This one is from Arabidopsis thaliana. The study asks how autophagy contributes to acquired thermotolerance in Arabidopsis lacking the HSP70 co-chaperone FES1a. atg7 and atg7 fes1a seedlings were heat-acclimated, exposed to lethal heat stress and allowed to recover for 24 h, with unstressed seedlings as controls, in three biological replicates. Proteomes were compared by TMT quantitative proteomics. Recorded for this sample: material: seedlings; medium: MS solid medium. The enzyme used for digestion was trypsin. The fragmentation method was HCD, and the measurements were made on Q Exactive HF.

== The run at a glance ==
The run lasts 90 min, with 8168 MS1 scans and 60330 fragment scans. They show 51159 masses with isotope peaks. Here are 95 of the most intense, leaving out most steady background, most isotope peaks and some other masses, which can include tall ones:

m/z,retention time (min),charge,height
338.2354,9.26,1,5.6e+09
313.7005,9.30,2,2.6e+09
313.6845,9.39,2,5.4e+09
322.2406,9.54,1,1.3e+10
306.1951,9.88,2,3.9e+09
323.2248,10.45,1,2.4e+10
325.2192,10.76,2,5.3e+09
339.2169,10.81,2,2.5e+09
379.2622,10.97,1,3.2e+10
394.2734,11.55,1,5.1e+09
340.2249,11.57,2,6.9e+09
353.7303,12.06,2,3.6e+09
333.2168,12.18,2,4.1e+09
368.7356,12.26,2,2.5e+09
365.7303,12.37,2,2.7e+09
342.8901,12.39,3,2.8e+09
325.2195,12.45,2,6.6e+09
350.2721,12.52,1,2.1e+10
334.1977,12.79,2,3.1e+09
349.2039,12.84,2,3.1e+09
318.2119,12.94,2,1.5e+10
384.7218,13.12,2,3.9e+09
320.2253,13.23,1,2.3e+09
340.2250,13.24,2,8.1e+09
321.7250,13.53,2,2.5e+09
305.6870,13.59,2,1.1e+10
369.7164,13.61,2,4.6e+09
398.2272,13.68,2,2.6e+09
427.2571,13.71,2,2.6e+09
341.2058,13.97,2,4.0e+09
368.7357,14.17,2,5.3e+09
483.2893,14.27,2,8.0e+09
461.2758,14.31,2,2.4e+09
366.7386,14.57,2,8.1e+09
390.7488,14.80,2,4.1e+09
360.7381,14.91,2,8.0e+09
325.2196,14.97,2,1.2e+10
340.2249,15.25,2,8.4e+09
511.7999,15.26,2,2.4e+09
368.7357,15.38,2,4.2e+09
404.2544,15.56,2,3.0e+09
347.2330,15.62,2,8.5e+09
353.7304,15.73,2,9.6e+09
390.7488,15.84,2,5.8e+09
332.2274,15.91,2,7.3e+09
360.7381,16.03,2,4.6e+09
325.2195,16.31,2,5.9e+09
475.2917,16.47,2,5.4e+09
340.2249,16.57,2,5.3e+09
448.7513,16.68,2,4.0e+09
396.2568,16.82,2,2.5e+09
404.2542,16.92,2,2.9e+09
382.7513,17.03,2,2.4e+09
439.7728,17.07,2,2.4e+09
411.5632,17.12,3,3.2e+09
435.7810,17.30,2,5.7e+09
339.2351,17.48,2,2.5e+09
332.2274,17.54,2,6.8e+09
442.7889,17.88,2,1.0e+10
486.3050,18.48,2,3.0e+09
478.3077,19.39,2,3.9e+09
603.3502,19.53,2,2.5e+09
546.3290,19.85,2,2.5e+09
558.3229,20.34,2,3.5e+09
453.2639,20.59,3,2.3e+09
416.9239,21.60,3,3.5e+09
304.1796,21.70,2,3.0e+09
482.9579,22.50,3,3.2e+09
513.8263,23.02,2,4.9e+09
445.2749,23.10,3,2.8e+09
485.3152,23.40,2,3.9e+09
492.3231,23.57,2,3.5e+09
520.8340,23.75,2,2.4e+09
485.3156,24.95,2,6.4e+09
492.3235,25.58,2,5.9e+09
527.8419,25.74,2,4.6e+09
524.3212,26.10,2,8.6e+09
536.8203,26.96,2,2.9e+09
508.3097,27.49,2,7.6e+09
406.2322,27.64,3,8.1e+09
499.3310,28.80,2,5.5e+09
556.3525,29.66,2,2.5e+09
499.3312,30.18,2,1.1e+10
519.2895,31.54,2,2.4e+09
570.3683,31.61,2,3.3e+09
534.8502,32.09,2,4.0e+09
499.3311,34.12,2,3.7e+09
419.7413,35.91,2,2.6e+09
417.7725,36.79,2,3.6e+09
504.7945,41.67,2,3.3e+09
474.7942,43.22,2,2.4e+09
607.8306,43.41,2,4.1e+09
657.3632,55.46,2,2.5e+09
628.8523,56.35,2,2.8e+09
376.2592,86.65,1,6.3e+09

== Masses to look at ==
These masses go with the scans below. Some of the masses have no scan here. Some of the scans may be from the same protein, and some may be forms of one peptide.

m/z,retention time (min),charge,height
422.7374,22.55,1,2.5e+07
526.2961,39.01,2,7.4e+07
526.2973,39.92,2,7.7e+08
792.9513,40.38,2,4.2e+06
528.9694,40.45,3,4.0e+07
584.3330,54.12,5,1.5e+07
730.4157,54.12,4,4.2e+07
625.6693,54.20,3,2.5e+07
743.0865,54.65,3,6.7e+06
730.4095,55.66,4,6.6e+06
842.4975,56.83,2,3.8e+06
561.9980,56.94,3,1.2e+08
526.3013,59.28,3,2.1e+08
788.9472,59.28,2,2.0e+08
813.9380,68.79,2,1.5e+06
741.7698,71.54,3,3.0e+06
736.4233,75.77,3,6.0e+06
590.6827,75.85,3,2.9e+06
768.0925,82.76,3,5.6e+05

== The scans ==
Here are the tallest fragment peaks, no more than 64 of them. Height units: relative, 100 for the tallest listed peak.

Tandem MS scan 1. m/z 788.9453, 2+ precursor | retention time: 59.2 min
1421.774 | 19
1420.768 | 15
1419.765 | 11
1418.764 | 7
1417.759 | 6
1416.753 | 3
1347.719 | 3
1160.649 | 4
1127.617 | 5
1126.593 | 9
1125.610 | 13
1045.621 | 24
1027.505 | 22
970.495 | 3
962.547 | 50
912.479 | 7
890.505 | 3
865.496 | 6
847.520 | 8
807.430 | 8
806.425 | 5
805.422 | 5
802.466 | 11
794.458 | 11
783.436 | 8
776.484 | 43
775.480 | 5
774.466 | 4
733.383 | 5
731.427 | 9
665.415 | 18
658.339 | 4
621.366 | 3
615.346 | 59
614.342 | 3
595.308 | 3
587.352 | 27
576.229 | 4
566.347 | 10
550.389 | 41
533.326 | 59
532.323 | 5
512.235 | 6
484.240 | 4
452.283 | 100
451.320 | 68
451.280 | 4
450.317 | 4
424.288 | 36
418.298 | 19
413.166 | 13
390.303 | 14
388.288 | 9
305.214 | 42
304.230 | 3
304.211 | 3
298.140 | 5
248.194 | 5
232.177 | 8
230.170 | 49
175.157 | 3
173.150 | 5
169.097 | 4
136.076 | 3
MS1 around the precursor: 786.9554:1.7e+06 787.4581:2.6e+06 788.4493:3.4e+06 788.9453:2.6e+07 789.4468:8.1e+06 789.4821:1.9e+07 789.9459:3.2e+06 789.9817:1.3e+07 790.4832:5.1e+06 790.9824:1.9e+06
Ions assigned: 451.32 y(1)+; 550.39 y(2)+; 665.42 y(3)+; 794.46 y(4)+; 865.50 y(5)+; 962.55 y(6)+; 1125.61 y(7)+; 452.28 b(1)+; 615.35 b(2)+; 783.44 b(4)+; 912.48 b(5)+; 1027.51 b(6)+; 424.29 a(1)+; 587.35 a(2)+; 169.10 int(PA); 298.14 int(PAE); 413.17 int(PAED); 512.24 int(PAEDV); 136.08 imm Y; 305.21 tag ion
Potential peptides:
- [TMTpro]-FYPAEDVK[TMTpro], 0.99
Probably mixed in: [TMTpro]-IDPTAPLDK[TMTpro] (2+, m/z 789.47): 533.33 b(2)+; 566.35 y(2)+; 731.43 b(4)+; 776.48 y(4)+; 802.47 b(5)+; 847.52 y(5)+; 1045.62 y(7)+; 1160.65 y(8)+

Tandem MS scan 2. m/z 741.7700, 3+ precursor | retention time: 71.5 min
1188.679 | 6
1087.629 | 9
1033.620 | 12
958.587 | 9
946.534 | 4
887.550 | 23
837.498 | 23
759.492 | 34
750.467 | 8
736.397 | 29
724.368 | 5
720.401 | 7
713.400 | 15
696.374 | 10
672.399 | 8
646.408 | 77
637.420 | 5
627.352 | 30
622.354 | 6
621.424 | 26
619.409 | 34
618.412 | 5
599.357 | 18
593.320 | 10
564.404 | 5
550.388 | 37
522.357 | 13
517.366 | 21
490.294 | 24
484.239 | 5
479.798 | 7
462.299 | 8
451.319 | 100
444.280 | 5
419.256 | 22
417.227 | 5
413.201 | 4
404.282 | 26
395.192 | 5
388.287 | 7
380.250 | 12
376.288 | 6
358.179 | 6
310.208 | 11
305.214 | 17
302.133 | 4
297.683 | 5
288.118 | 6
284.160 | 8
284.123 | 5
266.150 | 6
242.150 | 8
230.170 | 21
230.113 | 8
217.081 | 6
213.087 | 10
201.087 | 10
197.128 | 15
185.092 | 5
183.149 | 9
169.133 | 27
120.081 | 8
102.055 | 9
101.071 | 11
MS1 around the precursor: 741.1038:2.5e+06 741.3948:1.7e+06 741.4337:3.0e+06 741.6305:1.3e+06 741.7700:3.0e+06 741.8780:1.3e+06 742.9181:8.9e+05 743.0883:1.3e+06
Ions assigned: 451.32 y(1)+; 550.39 y(2)+; 517.37 b(2)+; 646.41 b(3)+; 759.49 b(4)+; 887.55 b(5)+; 618.41 a(3)+; 101.07 imm Q; 102.06 imm E; 305.21 tag ion
Potential peptides:
- [TMTpro]-IVELQRWC[Carbamidomethyl]RQVK[TMTpro], 0.70
Probably mixed in: [TMTpro]-VIEIQAETPVSEAVK[TMTpro] (3+, m/z 741.10): 621.42 y(3)+; 750.47 y(4)+; 837.50 y(5)+; 958.59 b(6)+; 1033.62 y(7)+; 1087.63 b(7)+; 1188.68 b(8)+

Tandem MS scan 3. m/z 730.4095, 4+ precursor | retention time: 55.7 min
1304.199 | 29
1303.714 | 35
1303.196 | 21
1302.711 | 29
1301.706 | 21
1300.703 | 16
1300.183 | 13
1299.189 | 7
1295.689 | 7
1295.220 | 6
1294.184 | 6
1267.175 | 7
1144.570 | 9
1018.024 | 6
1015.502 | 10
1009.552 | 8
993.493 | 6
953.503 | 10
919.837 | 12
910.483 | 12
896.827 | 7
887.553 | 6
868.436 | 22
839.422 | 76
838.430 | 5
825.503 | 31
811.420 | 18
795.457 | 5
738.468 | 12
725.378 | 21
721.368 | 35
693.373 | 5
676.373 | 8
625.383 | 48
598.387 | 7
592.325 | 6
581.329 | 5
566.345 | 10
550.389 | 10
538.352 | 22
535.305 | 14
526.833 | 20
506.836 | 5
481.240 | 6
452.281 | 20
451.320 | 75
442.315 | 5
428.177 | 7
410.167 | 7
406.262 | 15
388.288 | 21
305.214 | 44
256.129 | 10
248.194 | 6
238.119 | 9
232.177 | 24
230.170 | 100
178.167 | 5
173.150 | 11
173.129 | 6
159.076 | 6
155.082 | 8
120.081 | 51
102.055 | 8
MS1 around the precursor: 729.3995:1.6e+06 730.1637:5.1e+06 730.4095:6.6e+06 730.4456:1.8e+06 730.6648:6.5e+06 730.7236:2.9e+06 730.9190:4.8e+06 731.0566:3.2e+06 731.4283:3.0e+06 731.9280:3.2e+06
Ions assigned: 451.32 y(1)+; 442.32 y(2)++; 506.84 y(3)++; 887.55 y(7)++; 406.26 b(1)+; 535.31 b(2)+; 592.33 b(3)+; 721.37 b(4)+; 868.44 b(5)+; 1015.50 b(6)+; 693.37 a(4)+; 102.06 imm E; 120.08 imm F; 305.21 tag ion
Potential peptides:
- [TMTpro]-TEGEFFEAEK[TMTpro]EEK[TMTpro]K[TMTpro] via the M+1 peak, 0.99

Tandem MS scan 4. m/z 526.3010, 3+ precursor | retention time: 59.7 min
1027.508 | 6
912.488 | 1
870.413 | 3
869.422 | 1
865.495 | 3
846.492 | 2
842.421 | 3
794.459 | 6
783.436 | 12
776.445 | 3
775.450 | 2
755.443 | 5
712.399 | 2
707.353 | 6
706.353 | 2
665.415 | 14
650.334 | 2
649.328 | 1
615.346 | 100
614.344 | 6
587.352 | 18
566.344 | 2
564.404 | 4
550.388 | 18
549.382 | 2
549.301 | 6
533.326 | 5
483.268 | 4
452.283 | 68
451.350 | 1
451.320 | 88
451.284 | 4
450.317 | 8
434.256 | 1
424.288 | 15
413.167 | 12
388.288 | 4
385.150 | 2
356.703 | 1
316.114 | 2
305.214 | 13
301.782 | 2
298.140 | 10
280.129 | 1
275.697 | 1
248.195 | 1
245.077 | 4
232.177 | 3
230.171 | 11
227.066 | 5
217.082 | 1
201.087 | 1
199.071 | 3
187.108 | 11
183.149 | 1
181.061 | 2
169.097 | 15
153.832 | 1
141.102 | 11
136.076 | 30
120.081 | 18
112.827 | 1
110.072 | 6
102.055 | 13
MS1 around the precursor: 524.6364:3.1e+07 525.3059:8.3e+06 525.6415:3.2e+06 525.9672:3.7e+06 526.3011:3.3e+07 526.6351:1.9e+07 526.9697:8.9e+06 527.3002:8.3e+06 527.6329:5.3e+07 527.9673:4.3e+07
The same neutral mass as scan 1, in a different charge state. The peaks in common include scan 1's b(2)+, b(4)+, b(6)+, y(1)+, y(2)+, y(3)+, y(4)+ and y(5)+.
Ions assigned: 451.32 y(1)+; 550.39 y(2)+; 275.70 y(2)++; 665.42 y(3)+; 794.46 y(4)+; 865.50 y(5)+; 452.28 b(1)+; 615.35 b(2)+; 712.40 b(3)+; 783.44 b(4)+; 1027.51 b(6)+; 776.45 y(4)-H2O+; 424.29 a(1)+; 587.35 a(2)+; 755.44 a(4)+; 141.10 int(PA-CO); 169.10 int(PA); 201.09 int(AE); 217.08 int(ED-CO); 227.07 int(ED-H2O); 245.08 int(ED); 280.13 int(PAE-H2O); 298.14 int(PAE); 316.11 int(AED); 413.17 int(PAED); 102.06 imm E; 120.08 imm F; 136.08 imm Y; 305.21 tag ion
Potential peptides:
- [TMTpro]-FYPAEDVK[TMTpro], 0.99

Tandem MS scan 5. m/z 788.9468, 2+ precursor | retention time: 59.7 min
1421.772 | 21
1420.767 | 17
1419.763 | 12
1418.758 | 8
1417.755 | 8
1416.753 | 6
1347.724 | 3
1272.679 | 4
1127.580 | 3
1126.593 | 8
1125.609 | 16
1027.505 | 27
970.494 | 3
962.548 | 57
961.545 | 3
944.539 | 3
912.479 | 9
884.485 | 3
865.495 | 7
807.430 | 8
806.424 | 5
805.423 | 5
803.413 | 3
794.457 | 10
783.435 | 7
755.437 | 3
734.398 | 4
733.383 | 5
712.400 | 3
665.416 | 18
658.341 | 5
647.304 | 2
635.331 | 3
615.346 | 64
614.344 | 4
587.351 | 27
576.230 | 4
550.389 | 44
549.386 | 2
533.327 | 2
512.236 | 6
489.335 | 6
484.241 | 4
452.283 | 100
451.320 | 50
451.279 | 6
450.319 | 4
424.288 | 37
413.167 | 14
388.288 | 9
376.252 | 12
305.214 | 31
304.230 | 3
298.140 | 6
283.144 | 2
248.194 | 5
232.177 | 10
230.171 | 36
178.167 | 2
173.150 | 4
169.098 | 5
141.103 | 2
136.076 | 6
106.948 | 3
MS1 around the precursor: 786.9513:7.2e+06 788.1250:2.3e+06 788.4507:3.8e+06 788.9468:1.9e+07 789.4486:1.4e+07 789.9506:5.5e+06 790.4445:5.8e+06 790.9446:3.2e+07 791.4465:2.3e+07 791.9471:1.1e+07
The same neutral mass as scan 4, in a different charge state and at about the same time. The peaks in common include scan 4's b(3)+, b(4)+, b(6)+, y(1)+, y(2)+, y(3)+, y(4)+ and y(5)+.
Ions assigned: 451.32 y(1)+; 550.39 y(2)+; 665.42 y(3)+; 794.46 y(4)+; 865.50 y(5)+; 962.55 y(6)+; 1125.61 y(7)+; 452.28 b(1)+; 615.35 b(2)+; 712.40 b(3)+; 783.44 b(4)+; 912.48 b(5)+; 1027.51 b(6)+; 944.54 y(6)-H2O+; 424.29 a(1)+; 587.35 a(2)+; 755.44 a(4)+; 884.49 a(5)+; 141.10 int(PA-CO); 169.10 int(PA); 298.14 int(PAE); 413.17 int(PAED); 512.24 int(PAEDV); 136.08 imm Y; 305.21 tag ion
Potential peptides:
- [TMTpro]-FYPAEDVK[TMTpro], 0.99

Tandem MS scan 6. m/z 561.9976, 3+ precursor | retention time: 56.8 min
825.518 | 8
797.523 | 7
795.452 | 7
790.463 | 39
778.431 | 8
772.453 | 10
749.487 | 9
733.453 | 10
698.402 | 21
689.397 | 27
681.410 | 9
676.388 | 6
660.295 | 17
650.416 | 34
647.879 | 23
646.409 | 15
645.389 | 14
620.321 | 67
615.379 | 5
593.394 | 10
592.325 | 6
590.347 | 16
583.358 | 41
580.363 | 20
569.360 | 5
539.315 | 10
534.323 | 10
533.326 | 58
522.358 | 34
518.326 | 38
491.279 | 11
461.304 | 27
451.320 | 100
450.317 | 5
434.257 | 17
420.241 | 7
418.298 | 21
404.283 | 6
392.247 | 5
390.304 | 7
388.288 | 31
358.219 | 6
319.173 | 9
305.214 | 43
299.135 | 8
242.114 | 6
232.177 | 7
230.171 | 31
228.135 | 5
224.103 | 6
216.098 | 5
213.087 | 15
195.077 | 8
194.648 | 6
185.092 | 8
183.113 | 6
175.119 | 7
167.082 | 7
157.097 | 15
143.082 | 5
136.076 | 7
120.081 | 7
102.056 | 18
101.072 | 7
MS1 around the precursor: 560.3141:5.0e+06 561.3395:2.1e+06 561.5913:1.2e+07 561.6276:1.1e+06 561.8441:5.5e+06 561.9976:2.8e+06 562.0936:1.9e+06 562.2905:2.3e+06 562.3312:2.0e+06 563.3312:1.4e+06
Ions assigned: 451.32 y(1)+; 580.36 y(2)+; 681.41 y(3)+; 795.45 y(4)+; 418.30 b(1)+; 533.33 b(2)+; 646.41 b(3)+; 790.46 b(5)+; 778.43 y(4)-NH3+; 772.45 b(5)-H2O+; 390.30 a(1)+; 102.06 imm E; 305.21 tag ion
Potential peptides:
- [TMTpro]-IDISGVNTEK[TMTpro], 0.99
Probably mixed in: [TMTpro]-EGEIK[TMTpro]ETVVGAAK[TMTpro] (4+, m/z 561.59): 491.28 b(2)+; 522.36 y(2)+; 593.39 y(3)+; 620.32 b(3)+; 650.42 y(4)+; 749.49 y(5)+

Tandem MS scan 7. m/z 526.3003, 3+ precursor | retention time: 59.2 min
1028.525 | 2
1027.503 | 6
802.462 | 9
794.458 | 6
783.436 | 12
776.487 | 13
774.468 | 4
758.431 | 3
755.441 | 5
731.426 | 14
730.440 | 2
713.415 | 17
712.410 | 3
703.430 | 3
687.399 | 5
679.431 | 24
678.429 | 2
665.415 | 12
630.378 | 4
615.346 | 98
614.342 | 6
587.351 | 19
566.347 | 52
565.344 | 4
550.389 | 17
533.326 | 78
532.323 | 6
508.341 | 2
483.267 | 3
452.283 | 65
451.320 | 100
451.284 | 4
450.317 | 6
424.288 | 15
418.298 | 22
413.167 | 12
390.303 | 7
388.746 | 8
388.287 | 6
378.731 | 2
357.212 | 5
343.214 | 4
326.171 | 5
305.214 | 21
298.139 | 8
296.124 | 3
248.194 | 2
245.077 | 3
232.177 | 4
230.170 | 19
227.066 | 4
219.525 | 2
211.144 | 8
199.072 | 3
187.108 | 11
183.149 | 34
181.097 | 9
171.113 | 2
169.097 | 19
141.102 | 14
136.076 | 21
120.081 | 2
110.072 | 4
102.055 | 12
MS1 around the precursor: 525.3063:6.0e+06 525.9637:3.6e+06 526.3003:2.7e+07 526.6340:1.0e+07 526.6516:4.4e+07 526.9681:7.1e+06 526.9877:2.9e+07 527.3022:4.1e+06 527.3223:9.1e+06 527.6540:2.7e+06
The same neutral mass as scan 5, in a different charge state. Shared peaks include that scan's b(1)+, b(2)+, b(4)+, b(6)+, y(1)+, y(2)+, y(3)+ and y(4)+.
Ions assigned: 451.32 y(1)+; 550.39 y(2)+; 665.42 y(3)+; 794.46 y(4)+; 452.28 b(1)+; 615.35 b(2)+; 783.44 b(4)+; 1027.50 b(6)+; 424.29 a(1)+; 587.35 a(2)+; 755.44 a(4)+; 141.10 int(PA-CO); 169.10 int(PA); 227.07 int(ED-H2O); 245.08 int(ED); 298.14 int(PAE); 413.17 int(PAED); 102.06 imm E; 120.08 imm F; 136.08 imm Y; 305.21 tag ion
Potential peptides:
- [TMTpro]-FYPAEDVK[TMTpro], 0.99

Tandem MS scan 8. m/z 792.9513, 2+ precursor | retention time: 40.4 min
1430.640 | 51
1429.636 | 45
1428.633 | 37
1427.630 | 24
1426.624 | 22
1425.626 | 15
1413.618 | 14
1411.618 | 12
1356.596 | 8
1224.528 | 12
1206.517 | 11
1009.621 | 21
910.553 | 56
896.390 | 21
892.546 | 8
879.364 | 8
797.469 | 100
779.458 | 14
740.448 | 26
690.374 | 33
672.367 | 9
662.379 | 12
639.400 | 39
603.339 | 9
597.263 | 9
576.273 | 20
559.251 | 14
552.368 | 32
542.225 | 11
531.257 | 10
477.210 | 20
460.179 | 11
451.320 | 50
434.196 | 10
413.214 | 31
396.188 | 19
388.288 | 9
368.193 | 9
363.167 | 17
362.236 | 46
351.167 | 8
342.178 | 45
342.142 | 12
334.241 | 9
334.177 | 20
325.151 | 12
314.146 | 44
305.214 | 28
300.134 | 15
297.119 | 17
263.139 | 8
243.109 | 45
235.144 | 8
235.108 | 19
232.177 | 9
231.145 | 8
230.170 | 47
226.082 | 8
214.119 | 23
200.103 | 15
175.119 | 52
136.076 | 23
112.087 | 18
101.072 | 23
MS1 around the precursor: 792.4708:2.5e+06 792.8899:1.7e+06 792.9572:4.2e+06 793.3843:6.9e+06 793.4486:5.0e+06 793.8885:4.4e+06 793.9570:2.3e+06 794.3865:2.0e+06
Ions assigned: 451.32 y(1)+; 552.37 y(2)+; 639.40 y(3)+; 740.45 y(4)+; 797.47 y(5)+; 910.55 y(6)+; 1009.62 y(7)+; 214.12 b(2)+; 342.18 b(3)+; 413.21 b(4)+; 576.27 b(5)+; 779.46 y(5)-H2O+; 892.55 y(6)-H2O+; 325.15 b(3)-NH3+; 396.19 b(4)-NH3+; 559.25 b(5)-NH3+; 314.15 int(NQA); 334.18 int(AYV); 363.17 int(QAY); 477.21 int(NQAY); 101.07 imm Q; 136.08 imm Y; 305.21 tag ion
Potential peptides:
- VNQAYVIGTSTK[TMTpro], 0.99

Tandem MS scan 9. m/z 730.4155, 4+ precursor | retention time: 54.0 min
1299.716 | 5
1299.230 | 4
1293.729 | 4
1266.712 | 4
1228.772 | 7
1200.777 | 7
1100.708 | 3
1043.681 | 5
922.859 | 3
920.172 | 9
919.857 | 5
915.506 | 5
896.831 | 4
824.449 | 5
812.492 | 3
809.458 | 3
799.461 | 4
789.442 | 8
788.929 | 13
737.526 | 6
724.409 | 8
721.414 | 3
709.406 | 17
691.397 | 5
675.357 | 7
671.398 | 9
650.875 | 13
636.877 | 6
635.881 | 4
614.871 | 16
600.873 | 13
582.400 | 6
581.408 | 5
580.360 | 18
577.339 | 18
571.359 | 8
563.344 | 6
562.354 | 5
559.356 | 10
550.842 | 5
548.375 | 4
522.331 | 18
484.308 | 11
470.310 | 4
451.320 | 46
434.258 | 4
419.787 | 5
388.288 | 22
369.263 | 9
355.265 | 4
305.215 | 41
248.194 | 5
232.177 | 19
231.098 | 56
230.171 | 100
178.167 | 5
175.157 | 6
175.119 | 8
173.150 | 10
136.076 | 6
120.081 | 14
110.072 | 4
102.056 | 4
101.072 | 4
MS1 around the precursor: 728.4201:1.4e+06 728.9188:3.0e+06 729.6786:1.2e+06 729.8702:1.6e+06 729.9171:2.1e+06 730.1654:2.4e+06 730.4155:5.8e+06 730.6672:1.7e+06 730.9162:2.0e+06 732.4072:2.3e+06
Ions assigned: 451.32 y(1)+; 580.36 y(2)+; 709.41 y(3)+; 571.36 y(4)++; 635.88 y(5)++; 671.40 y(6)++; 809.46 y(8)++; 369.26 b(1)++; 419.79 b(2)++; 484.31 b(3)++; 577.34 b(5)++; 650.88 b(6)++; 724.41 b(7)++; 788.93 b(8)++; 824.45 b(9)++; 562.35 y(2)-H2O+; 691.40 y(3)-H2O+; 102.06 imm E; 120.08 imm F; 305.22 tag ion
Potential peptides:
- [TMTpro]-K[TMTpro]TEGEFFEAEK[TMTpro]EEK[TMTpro] via the M+1 peak, 0.99

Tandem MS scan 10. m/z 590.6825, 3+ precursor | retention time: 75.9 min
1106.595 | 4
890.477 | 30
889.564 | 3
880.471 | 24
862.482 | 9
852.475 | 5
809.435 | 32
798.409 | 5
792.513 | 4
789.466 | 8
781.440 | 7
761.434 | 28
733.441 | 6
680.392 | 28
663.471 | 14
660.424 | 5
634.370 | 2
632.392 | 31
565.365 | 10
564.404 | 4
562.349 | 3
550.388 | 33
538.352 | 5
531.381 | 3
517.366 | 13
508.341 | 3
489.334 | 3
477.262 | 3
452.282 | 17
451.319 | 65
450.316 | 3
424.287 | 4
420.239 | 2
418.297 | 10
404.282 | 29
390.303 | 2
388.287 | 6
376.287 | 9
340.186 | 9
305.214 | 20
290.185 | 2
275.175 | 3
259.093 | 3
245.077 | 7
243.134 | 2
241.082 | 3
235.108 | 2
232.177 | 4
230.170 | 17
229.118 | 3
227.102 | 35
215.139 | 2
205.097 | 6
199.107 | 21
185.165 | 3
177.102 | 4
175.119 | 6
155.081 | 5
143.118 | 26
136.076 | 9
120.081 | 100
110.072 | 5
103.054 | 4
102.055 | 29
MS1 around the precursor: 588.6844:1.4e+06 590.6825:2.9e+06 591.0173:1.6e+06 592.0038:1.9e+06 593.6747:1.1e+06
Ions assigned: 451.32 y(1)+; 550.39 y(2)+; 663.47 y(3)+; 792.51 y(4)+; 889.56 y(5)+; 452.28 b(1)+; 565.37 b(2)+; 680.39 b(3)+; 809.44 b(4)+; 880.47 b(5)+; 424.29 a(1)+; 781.44 a(4)+; 852.48 a(5)+; 199.11 int(PE-CO); 215.14 int(EL-CO); 227.10 int(PE); 229.12 int(LD); 243.13 int(EL); 245.08 int(DE); 340.19 int(PEL); 102.06 imm E; 120.08 imm F; 305.21 tag ion
Potential peptides:
- [TMTpro]-FLDEAPELVK[TMTpro] via the M+1 peak, 0.99

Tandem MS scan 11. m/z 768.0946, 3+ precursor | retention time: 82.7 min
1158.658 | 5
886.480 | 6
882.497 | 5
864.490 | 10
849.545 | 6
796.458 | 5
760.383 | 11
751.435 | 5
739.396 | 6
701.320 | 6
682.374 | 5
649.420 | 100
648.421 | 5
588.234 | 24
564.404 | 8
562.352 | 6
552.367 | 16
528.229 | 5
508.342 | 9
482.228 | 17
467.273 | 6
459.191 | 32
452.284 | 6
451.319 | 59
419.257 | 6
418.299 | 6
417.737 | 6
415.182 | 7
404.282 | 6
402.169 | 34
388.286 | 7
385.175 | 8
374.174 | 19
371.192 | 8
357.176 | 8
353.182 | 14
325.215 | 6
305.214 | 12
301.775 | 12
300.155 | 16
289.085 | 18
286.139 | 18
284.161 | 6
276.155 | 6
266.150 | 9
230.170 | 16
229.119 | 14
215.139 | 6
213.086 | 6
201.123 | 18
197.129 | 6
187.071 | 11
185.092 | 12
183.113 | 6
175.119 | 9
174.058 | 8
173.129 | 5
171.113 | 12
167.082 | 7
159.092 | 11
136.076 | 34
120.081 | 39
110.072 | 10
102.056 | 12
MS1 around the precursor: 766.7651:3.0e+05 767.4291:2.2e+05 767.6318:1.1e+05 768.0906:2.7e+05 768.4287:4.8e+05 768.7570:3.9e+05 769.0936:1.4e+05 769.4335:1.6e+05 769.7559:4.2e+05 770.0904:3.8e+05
Ions assigned: 451.32 y(1)+; 552.37 y(2)+; 649.42 y(3)+; 325.22 y(3)++; 849.55 y(5)+; 174.06 b(1)+; 289.09 b(2)+; 402.17 b(3)+; 459.19 b(4)+; 588.23 b(5)+; 701.32 b(6)+; 374.17 a(3)+; 266.15 int(PSV-H2O); 284.16 int(PSV); 286.14 int(DIG); 300.16 int(IGE); 357.18 int(GEVA); 371.19 int(PSVS); 415.18 int(DIGE); 102.06 imm E; 305.21 tag ion
Potential peptides:
- [Acetyl]-MDIGEIIGEVAPSVSIPTK[TMTpro], 0.90

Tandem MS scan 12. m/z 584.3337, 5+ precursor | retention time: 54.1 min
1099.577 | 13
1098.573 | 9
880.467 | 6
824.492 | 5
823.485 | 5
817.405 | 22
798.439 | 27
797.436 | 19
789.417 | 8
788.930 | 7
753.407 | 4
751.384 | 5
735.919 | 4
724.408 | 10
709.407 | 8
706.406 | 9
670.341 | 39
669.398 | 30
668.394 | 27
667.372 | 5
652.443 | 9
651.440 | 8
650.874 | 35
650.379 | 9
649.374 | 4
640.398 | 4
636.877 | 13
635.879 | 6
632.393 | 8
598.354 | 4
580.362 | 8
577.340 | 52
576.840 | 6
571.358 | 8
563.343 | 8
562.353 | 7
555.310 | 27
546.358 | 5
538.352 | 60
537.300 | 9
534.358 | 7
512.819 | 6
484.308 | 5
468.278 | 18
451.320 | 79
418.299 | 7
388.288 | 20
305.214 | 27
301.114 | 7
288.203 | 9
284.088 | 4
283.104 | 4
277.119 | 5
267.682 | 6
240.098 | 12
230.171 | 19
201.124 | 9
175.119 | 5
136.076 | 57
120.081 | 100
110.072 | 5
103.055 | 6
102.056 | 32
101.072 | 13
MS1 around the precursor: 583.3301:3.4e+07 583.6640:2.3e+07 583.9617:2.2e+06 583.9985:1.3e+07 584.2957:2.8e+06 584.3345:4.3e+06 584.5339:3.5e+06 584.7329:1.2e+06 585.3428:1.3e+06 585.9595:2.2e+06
Ions assigned: 451.32 y(1)+; 580.36 y(2)+; 709.41 y(3)+; 571.36 y(4)++; 635.88 y(5)++; 735.92 y(7)++; 484.31 b(3)++; 512.82 b(4)++; 577.34 b(5)++; 650.87 b(6)++; 724.41 b(7)++; 788.93 b(8)++; 562.35 y(2)-H2O+; 102.06 imm E; 120.08 imm F; 305.21 tag ion
Potential peptides:
- [TMTpro]-K[TMTpro]TEGEFFEAEK[TMTpro]EEK[TMTpro], 0.99

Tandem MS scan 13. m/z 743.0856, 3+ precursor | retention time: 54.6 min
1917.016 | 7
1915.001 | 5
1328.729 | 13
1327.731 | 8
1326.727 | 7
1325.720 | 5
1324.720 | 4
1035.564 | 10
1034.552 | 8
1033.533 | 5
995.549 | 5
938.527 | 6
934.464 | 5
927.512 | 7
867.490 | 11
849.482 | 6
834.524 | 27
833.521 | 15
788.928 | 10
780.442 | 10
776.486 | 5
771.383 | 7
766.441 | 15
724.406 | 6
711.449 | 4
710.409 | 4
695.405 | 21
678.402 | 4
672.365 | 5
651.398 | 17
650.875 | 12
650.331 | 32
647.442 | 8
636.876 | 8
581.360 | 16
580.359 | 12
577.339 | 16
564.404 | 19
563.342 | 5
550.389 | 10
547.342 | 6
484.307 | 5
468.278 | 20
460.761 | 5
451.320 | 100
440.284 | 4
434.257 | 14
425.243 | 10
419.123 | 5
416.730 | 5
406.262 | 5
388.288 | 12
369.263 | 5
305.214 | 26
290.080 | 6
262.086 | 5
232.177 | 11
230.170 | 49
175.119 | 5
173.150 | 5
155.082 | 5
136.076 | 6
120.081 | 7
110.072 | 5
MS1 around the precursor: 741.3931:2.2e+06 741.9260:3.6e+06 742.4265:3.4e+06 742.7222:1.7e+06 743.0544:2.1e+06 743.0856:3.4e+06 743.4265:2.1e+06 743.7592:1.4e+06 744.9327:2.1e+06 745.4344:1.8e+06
Compared with scan 12, this peptide measures about 690.40 Da lighter. The peaks in common include that scan's b(3)++, b(5)++, b(6)++, b(7)++, b(8)++, y(1)+ and y(2)+.
Ions assigned: 451.32 y(1)+; 580.36 y(2)+; 651.40 y(3)+; 780.44 y(4)+; 927.51 y(5)+; 369.26 b(1)++; 484.31 b(3)++; 577.34 b(5)++; 650.88 b(6)++; 724.41 b(7)++; 788.93 b(8)++; 120.08 imm F; 305.21 tag ion
Potential peptides:
- [TMTpro]-K[TMTpro]TEGEFFEAEK[TMTpro], 0.99

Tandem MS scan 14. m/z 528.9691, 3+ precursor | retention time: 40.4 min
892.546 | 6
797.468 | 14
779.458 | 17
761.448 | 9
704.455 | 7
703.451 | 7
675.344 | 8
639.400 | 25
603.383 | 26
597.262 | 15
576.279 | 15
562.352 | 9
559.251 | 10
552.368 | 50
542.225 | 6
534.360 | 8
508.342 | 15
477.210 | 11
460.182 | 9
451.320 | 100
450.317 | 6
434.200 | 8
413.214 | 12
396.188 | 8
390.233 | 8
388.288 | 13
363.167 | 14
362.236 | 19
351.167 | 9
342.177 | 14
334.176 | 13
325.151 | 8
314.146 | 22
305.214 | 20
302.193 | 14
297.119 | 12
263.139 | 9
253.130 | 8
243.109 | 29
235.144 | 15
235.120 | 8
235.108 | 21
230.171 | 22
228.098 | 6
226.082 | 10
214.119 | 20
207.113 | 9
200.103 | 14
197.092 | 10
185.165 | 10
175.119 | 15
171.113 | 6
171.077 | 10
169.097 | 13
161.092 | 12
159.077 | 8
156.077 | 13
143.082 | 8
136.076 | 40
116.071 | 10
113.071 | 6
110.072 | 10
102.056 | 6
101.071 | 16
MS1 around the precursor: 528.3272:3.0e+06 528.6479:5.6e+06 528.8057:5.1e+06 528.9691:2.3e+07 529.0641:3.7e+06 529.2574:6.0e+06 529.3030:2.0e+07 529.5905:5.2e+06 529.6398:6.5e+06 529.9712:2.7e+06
Same neutral mass as scan 8, in a different charge state and at about the same time. Shared peaks include scan 8's b(2)+, b(3)+, b(4)+, b(5)+, y(1)+, y(2)+, y(3)+ and y(5)+.
Ions assigned: 451.32 y(1)+; 552.37 y(2)+; 639.40 y(3)+; 797.47 y(5)+; 214.12 b(2)+; 342.18 b(3)+; 413.21 b(4)+; 576.28 b(5)+; 675.34 b(6)+; 534.36 y(2)-H2O+; 779.46 y(5)-H2O+; 390.23 y(5)-H2O++; 892.55 y(6)-H2O+; 197.09 b(2)-NH3+; 325.15 b(3)-NH3+; 396.19 b(4)-NH3+; 559.25 b(5)-NH3+; 159.08 int(GT); 171.11 int(IG); 200.10 int(QA); 207.11 int(AY-CO); 235.11 int(AY); 235.14 int(YV-CO); 243.11 int(NQ); 263.14 int(YV); 314.15 int(NQA); 334.18 int(AYV); 363.17 int(QAY); 477.21 int(NQAY); 101.07 imm Q; 136.08 imm Y; 305.21 tag ion
Potential peptides:
- VNQAYVIGTSTK[TMTpro], 0.99

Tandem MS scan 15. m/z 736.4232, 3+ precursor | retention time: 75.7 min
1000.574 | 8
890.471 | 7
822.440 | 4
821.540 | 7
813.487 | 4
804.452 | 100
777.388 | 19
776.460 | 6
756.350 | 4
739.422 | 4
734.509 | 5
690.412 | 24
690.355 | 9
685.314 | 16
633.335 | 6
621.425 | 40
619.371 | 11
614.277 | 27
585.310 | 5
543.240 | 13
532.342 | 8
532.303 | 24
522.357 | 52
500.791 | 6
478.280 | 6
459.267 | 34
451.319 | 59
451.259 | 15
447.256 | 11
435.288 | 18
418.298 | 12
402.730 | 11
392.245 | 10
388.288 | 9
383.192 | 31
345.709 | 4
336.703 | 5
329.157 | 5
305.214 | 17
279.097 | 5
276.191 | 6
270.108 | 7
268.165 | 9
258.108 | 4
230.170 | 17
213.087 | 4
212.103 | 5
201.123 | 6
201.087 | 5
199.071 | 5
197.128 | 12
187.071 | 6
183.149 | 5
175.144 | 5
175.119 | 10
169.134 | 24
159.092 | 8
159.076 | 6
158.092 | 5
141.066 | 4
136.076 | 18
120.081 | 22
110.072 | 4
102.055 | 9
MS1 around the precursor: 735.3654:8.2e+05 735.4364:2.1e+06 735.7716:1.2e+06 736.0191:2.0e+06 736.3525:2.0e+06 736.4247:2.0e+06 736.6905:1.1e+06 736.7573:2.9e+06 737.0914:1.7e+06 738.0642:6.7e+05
Ions assigned: 451.32 y(1)+; 522.36 y(2)+; 621.43 y(3)+; 734.51 y(4)+; 821.54 y(5)+; 418.30 b(1)+; 532.34 b(2)+; 619.37 b(3)+; 690.41 b(4)+; 804.45 b(5)+; 1000.57 b(7)+; 776.46 a(5)+; 258.11 int(ADA); 268.17 int(PVA); 383.19 int(PVAD); 102.06 imm E; 305.21 tag ion
Potential peptides:
- [TMTpro]-LNSANPVADAESIVAK[TMTpro], 0.99

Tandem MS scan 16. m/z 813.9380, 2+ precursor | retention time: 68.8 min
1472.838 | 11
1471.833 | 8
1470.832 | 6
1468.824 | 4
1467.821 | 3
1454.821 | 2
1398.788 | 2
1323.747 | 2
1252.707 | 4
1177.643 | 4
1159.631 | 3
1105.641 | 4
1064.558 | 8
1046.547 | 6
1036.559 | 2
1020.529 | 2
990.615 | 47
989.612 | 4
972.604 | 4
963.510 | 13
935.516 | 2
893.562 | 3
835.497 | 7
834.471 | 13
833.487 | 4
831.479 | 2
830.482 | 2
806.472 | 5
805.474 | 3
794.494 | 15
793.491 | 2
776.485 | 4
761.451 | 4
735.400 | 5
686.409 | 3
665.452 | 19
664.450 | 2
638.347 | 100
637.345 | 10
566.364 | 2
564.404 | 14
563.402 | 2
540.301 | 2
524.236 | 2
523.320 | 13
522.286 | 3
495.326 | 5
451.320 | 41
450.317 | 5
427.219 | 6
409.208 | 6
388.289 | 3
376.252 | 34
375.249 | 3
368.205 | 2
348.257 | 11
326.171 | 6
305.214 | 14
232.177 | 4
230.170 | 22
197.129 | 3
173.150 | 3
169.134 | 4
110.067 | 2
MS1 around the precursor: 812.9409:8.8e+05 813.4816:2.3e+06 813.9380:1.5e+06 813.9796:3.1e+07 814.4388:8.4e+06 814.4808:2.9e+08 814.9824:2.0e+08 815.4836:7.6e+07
Ions assigned: none
Potential peptides: unidentified
Seems to contain ions of: [TMTpro]-AFDPVETIK[TMTpro] (2+, m/z 814.48): 451.32 y(1)+; 523.32 b(2)+; 564.40 y(2)+; 638.35 b(3)+; 665.45 y(3)+; 735.40 b(4)+; 794.49 y(4)+; 834.47 b(5)+; 893.56 y(5)+; 963.51 b(6)+; 990.62 y(6)+; 1064.56 b(7)+; 1105.64 y(7)+; 1177.64 b(8)+; 1252.71 y(8)+

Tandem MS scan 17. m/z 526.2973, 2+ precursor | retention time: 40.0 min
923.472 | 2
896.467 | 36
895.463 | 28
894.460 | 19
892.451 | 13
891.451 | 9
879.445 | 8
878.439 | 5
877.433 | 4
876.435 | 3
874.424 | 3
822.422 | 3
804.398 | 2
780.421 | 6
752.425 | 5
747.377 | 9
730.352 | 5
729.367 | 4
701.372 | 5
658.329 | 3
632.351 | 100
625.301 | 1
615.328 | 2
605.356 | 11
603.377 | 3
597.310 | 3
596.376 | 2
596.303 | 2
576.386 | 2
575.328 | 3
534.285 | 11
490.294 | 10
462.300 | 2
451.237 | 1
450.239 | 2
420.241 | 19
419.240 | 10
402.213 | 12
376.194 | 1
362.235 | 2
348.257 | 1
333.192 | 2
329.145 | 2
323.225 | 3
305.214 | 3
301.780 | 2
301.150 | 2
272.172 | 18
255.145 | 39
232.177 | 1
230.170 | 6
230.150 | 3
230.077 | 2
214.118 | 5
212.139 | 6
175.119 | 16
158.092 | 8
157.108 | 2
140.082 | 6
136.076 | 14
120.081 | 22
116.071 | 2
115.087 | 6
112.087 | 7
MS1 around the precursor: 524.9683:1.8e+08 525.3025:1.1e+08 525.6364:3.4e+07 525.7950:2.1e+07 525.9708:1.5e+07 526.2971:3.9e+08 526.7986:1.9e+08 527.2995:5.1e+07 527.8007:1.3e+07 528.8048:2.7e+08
Ions assigned: 175.12 y(1)+; 272.17 y(2)+; 419.24 y(3)+; 575.33 y(5)+; 632.35 y(6)+; 420.24 b(1)+; 534.29 b(3)+; 780.42 b(5)+; 157.11 y(1)-H2O+; 158.09 y(1)-NH3+; 255.15 y(2)-NH3+; 402.21 y(3)-NH3+; 615.33 y(6)-NH3+; 752.43 a(5)+; 214.12 int(GGV); 112.09 imm R-NH3; 120.08 imm F; 305.21 tag ion
Potential peptides:
- [TMTpro]-N[Deamidated]GGVFPR, 0.99

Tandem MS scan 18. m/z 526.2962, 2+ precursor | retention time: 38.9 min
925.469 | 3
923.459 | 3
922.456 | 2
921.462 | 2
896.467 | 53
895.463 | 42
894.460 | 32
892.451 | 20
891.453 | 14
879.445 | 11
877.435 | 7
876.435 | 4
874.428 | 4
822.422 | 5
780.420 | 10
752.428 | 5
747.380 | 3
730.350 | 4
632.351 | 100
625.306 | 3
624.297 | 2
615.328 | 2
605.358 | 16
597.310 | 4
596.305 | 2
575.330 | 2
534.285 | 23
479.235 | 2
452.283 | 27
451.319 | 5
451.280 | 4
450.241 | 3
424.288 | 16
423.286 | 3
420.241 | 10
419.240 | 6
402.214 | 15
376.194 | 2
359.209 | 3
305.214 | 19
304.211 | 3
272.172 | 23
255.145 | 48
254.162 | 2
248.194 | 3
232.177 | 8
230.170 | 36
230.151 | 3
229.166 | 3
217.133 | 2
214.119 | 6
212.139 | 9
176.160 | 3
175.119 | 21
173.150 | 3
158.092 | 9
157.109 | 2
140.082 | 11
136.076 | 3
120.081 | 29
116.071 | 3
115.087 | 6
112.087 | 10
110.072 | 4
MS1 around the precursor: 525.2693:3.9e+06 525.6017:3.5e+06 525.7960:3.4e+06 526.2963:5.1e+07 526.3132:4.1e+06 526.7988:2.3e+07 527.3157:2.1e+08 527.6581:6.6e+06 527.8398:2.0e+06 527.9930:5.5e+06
Same precursor as scan 17. The peaks in common include scan 17's b(1)+, b(3)+, b(5)+, y(1)+, y(2)+, y(3)+, y(5)+ and y(6)+.
Ions assigned: 175.12 y(1)+; 272.17 y(2)+; 419.24 y(3)+; 575.33 y(5)+; 632.35 y(6)+; 420.24 b(1)+; 534.29 b(3)+; 780.42 b(5)+; 157.11 y(1)-H2O+; 158.09 y(1)-NH3+; 254.16 y(2)-H2O+; 255.15 y(2)-NH3+; 402.21 y(3)-NH3+; 615.33 y(6)-NH3+; 752.43 a(5)+; 214.12 int(GGV); 112.09 imm R-NH3; 120.08 imm F; 305.21 tag ion
Potential peptides:
- [TMTpro]-N[Deamidated]GGVFPR, 0.99

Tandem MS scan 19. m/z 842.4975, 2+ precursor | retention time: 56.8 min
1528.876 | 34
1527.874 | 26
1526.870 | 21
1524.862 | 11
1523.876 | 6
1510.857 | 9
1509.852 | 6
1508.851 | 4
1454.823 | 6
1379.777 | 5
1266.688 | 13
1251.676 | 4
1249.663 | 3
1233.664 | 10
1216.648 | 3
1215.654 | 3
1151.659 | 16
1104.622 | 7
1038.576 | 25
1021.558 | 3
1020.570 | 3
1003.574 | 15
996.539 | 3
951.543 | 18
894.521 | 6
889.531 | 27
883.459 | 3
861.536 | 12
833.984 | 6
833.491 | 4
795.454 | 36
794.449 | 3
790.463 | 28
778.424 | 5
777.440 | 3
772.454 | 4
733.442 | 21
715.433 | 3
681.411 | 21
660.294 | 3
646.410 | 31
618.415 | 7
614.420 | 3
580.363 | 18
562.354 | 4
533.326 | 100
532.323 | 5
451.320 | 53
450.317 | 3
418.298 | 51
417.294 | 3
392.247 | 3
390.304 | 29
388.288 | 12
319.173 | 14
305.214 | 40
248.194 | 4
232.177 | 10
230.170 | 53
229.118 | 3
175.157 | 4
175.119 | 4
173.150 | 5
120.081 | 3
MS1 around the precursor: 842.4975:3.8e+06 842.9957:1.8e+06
The same neutral mass as scan 6, at another charge and at about the same time. Shared peaks include scan 6's b(1)+, b(2)+, b(3)+, b(5)+, y(1)+, y(2)+, y(3)+ and y(4)+.
Ions assigned: 451.32 y(1)+; 580.36 y(2)+; 681.41 y(3)+; 795.45 y(4)+; 894.52 y(5)+; 951.54 y(6)+; 1038.58 y(7)+; 1151.66 y(8)+; 1266.69 y(9)+; 418.30 b(1)+; 533.33 b(2)+; 646.41 b(3)+; 733.44 b(4)+; 790.46 b(5)+; 889.53 b(6)+; 1003.57 b(7)+; 1104.62 b(8)+; 1233.66 b(9)+; 562.35 y(2)-H2O+; 777.44 y(4)-H2O+; 778.42 y(4)-NH3+; 1020.57 y(7)-H2O+; 1249.66 y(9)-NH3+; 715.43 b(4)-H2O+; 772.45 b(5)-H2O+; 1215.65 b(9)-H2O+; 1216.65 b(9)-NH3+; 390.30 a(1)+; 618.42 a(3)+; 861.54 a(6)+; 833.49 precursor-H2O++; 833.98 precursor-NH3++; 229.12 int(DI); 305.21 tag ion
Potential peptides:
- [TMTpro]-IDISGVNTEK[TMTpro], 0.90

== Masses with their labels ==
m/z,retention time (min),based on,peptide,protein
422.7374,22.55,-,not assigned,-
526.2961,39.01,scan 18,[TMTpro]-N[Deamidated]GGVFPR,RPL6A (or a close relative)
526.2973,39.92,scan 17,[TMTpro]-N[Deamidated]GGVFPR,RPL6A (or a close relative)
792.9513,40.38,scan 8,VNQAYVIGTSTK[TMTpro],RPL6A (or a close relative)
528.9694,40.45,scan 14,VNQAYVIGTSTK[TMTpro],RPL6A (or a close relative)
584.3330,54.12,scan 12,[TMTpro]-K[TMTpro]TEGEFFEAEK[TMTpro]EEK[TMTpro],RPL6A (or a close relative)
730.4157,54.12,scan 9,[TMTpro]-K[TMTpro]TEGEFFEAEK[TMTpro]EEK[TMTpro] via the M+1 peak,RPL6A (or a close relative)
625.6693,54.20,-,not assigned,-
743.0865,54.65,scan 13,[TMTpro]-K[TMTpro]TEGEFFEAEK[TMTpro],RPL6A (or a close relative)
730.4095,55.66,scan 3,[TMTpro]-TEGEFFEAEK[TMTpro]EEK[TMTpro]K[TMTpro] via the M+1 peak,RPL6A (or a close relative)
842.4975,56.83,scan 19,[TMTpro]-IDISGVNTEK[TMTpro],RPL6A
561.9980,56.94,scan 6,[TMTpro]-IDISGVNTEK[TMTpro],RPL6A
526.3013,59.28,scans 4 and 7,[TMTpro]-FYPAEDVK[TMTpro],RPL6A (or a close relative)
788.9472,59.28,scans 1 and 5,[TMTpro]-FYPAEDVK[TMTpro],RPL6A (or a close relative)
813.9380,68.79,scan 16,not assigned,-
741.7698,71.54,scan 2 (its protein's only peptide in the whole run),[TMTpro]-IVELQRWC[Carbamidomethyl]RQVK[TMTpro] (uncertain),"Clp ATPase C-terminal domain-containing protein (A0A5S9X163), if the peptide is right (rests on one peptide)"
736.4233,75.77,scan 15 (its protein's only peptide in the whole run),[TMTpro]-LNSANPVADAESIVAK[TMTpro],RPN3B (rests on one peptide)
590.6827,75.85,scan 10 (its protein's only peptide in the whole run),[TMTpro]-FLDEAPELVK[TMTpro] via the M+1 peak,Regulator of chromosome condensation (RCC1) family protein (A0A1I9LR23) (rests on one peptide)
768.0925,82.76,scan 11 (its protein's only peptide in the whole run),[Acetyl]-MDIGEIIGEVAPSVSIPTK[TMTpro],Regulator of chromosome condensation (RCC1) family protein (A0A1I9LR23) (rests on one peptide)

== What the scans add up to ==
- Scans 1, 3, 4, 5, 6, 7, 8, 9, 12, 13, 14, 17, 18 and 19: 7 peptides of Large ribosomal subunit protein eL6z (RPL6A, Q9FZ76). These scans cover residues 41-47, 64-71, 134-155 and 171-185 of its 233 residues. 6 of the peptides could also come from a close relative.
- Scans 10 and 11: 2 peptides of Regulator of chromosome condensation (RCC1) family protein (At3g02300, A0A1I9LR23). These scans cover residues 12-30 and 230-239 of its 482 residues.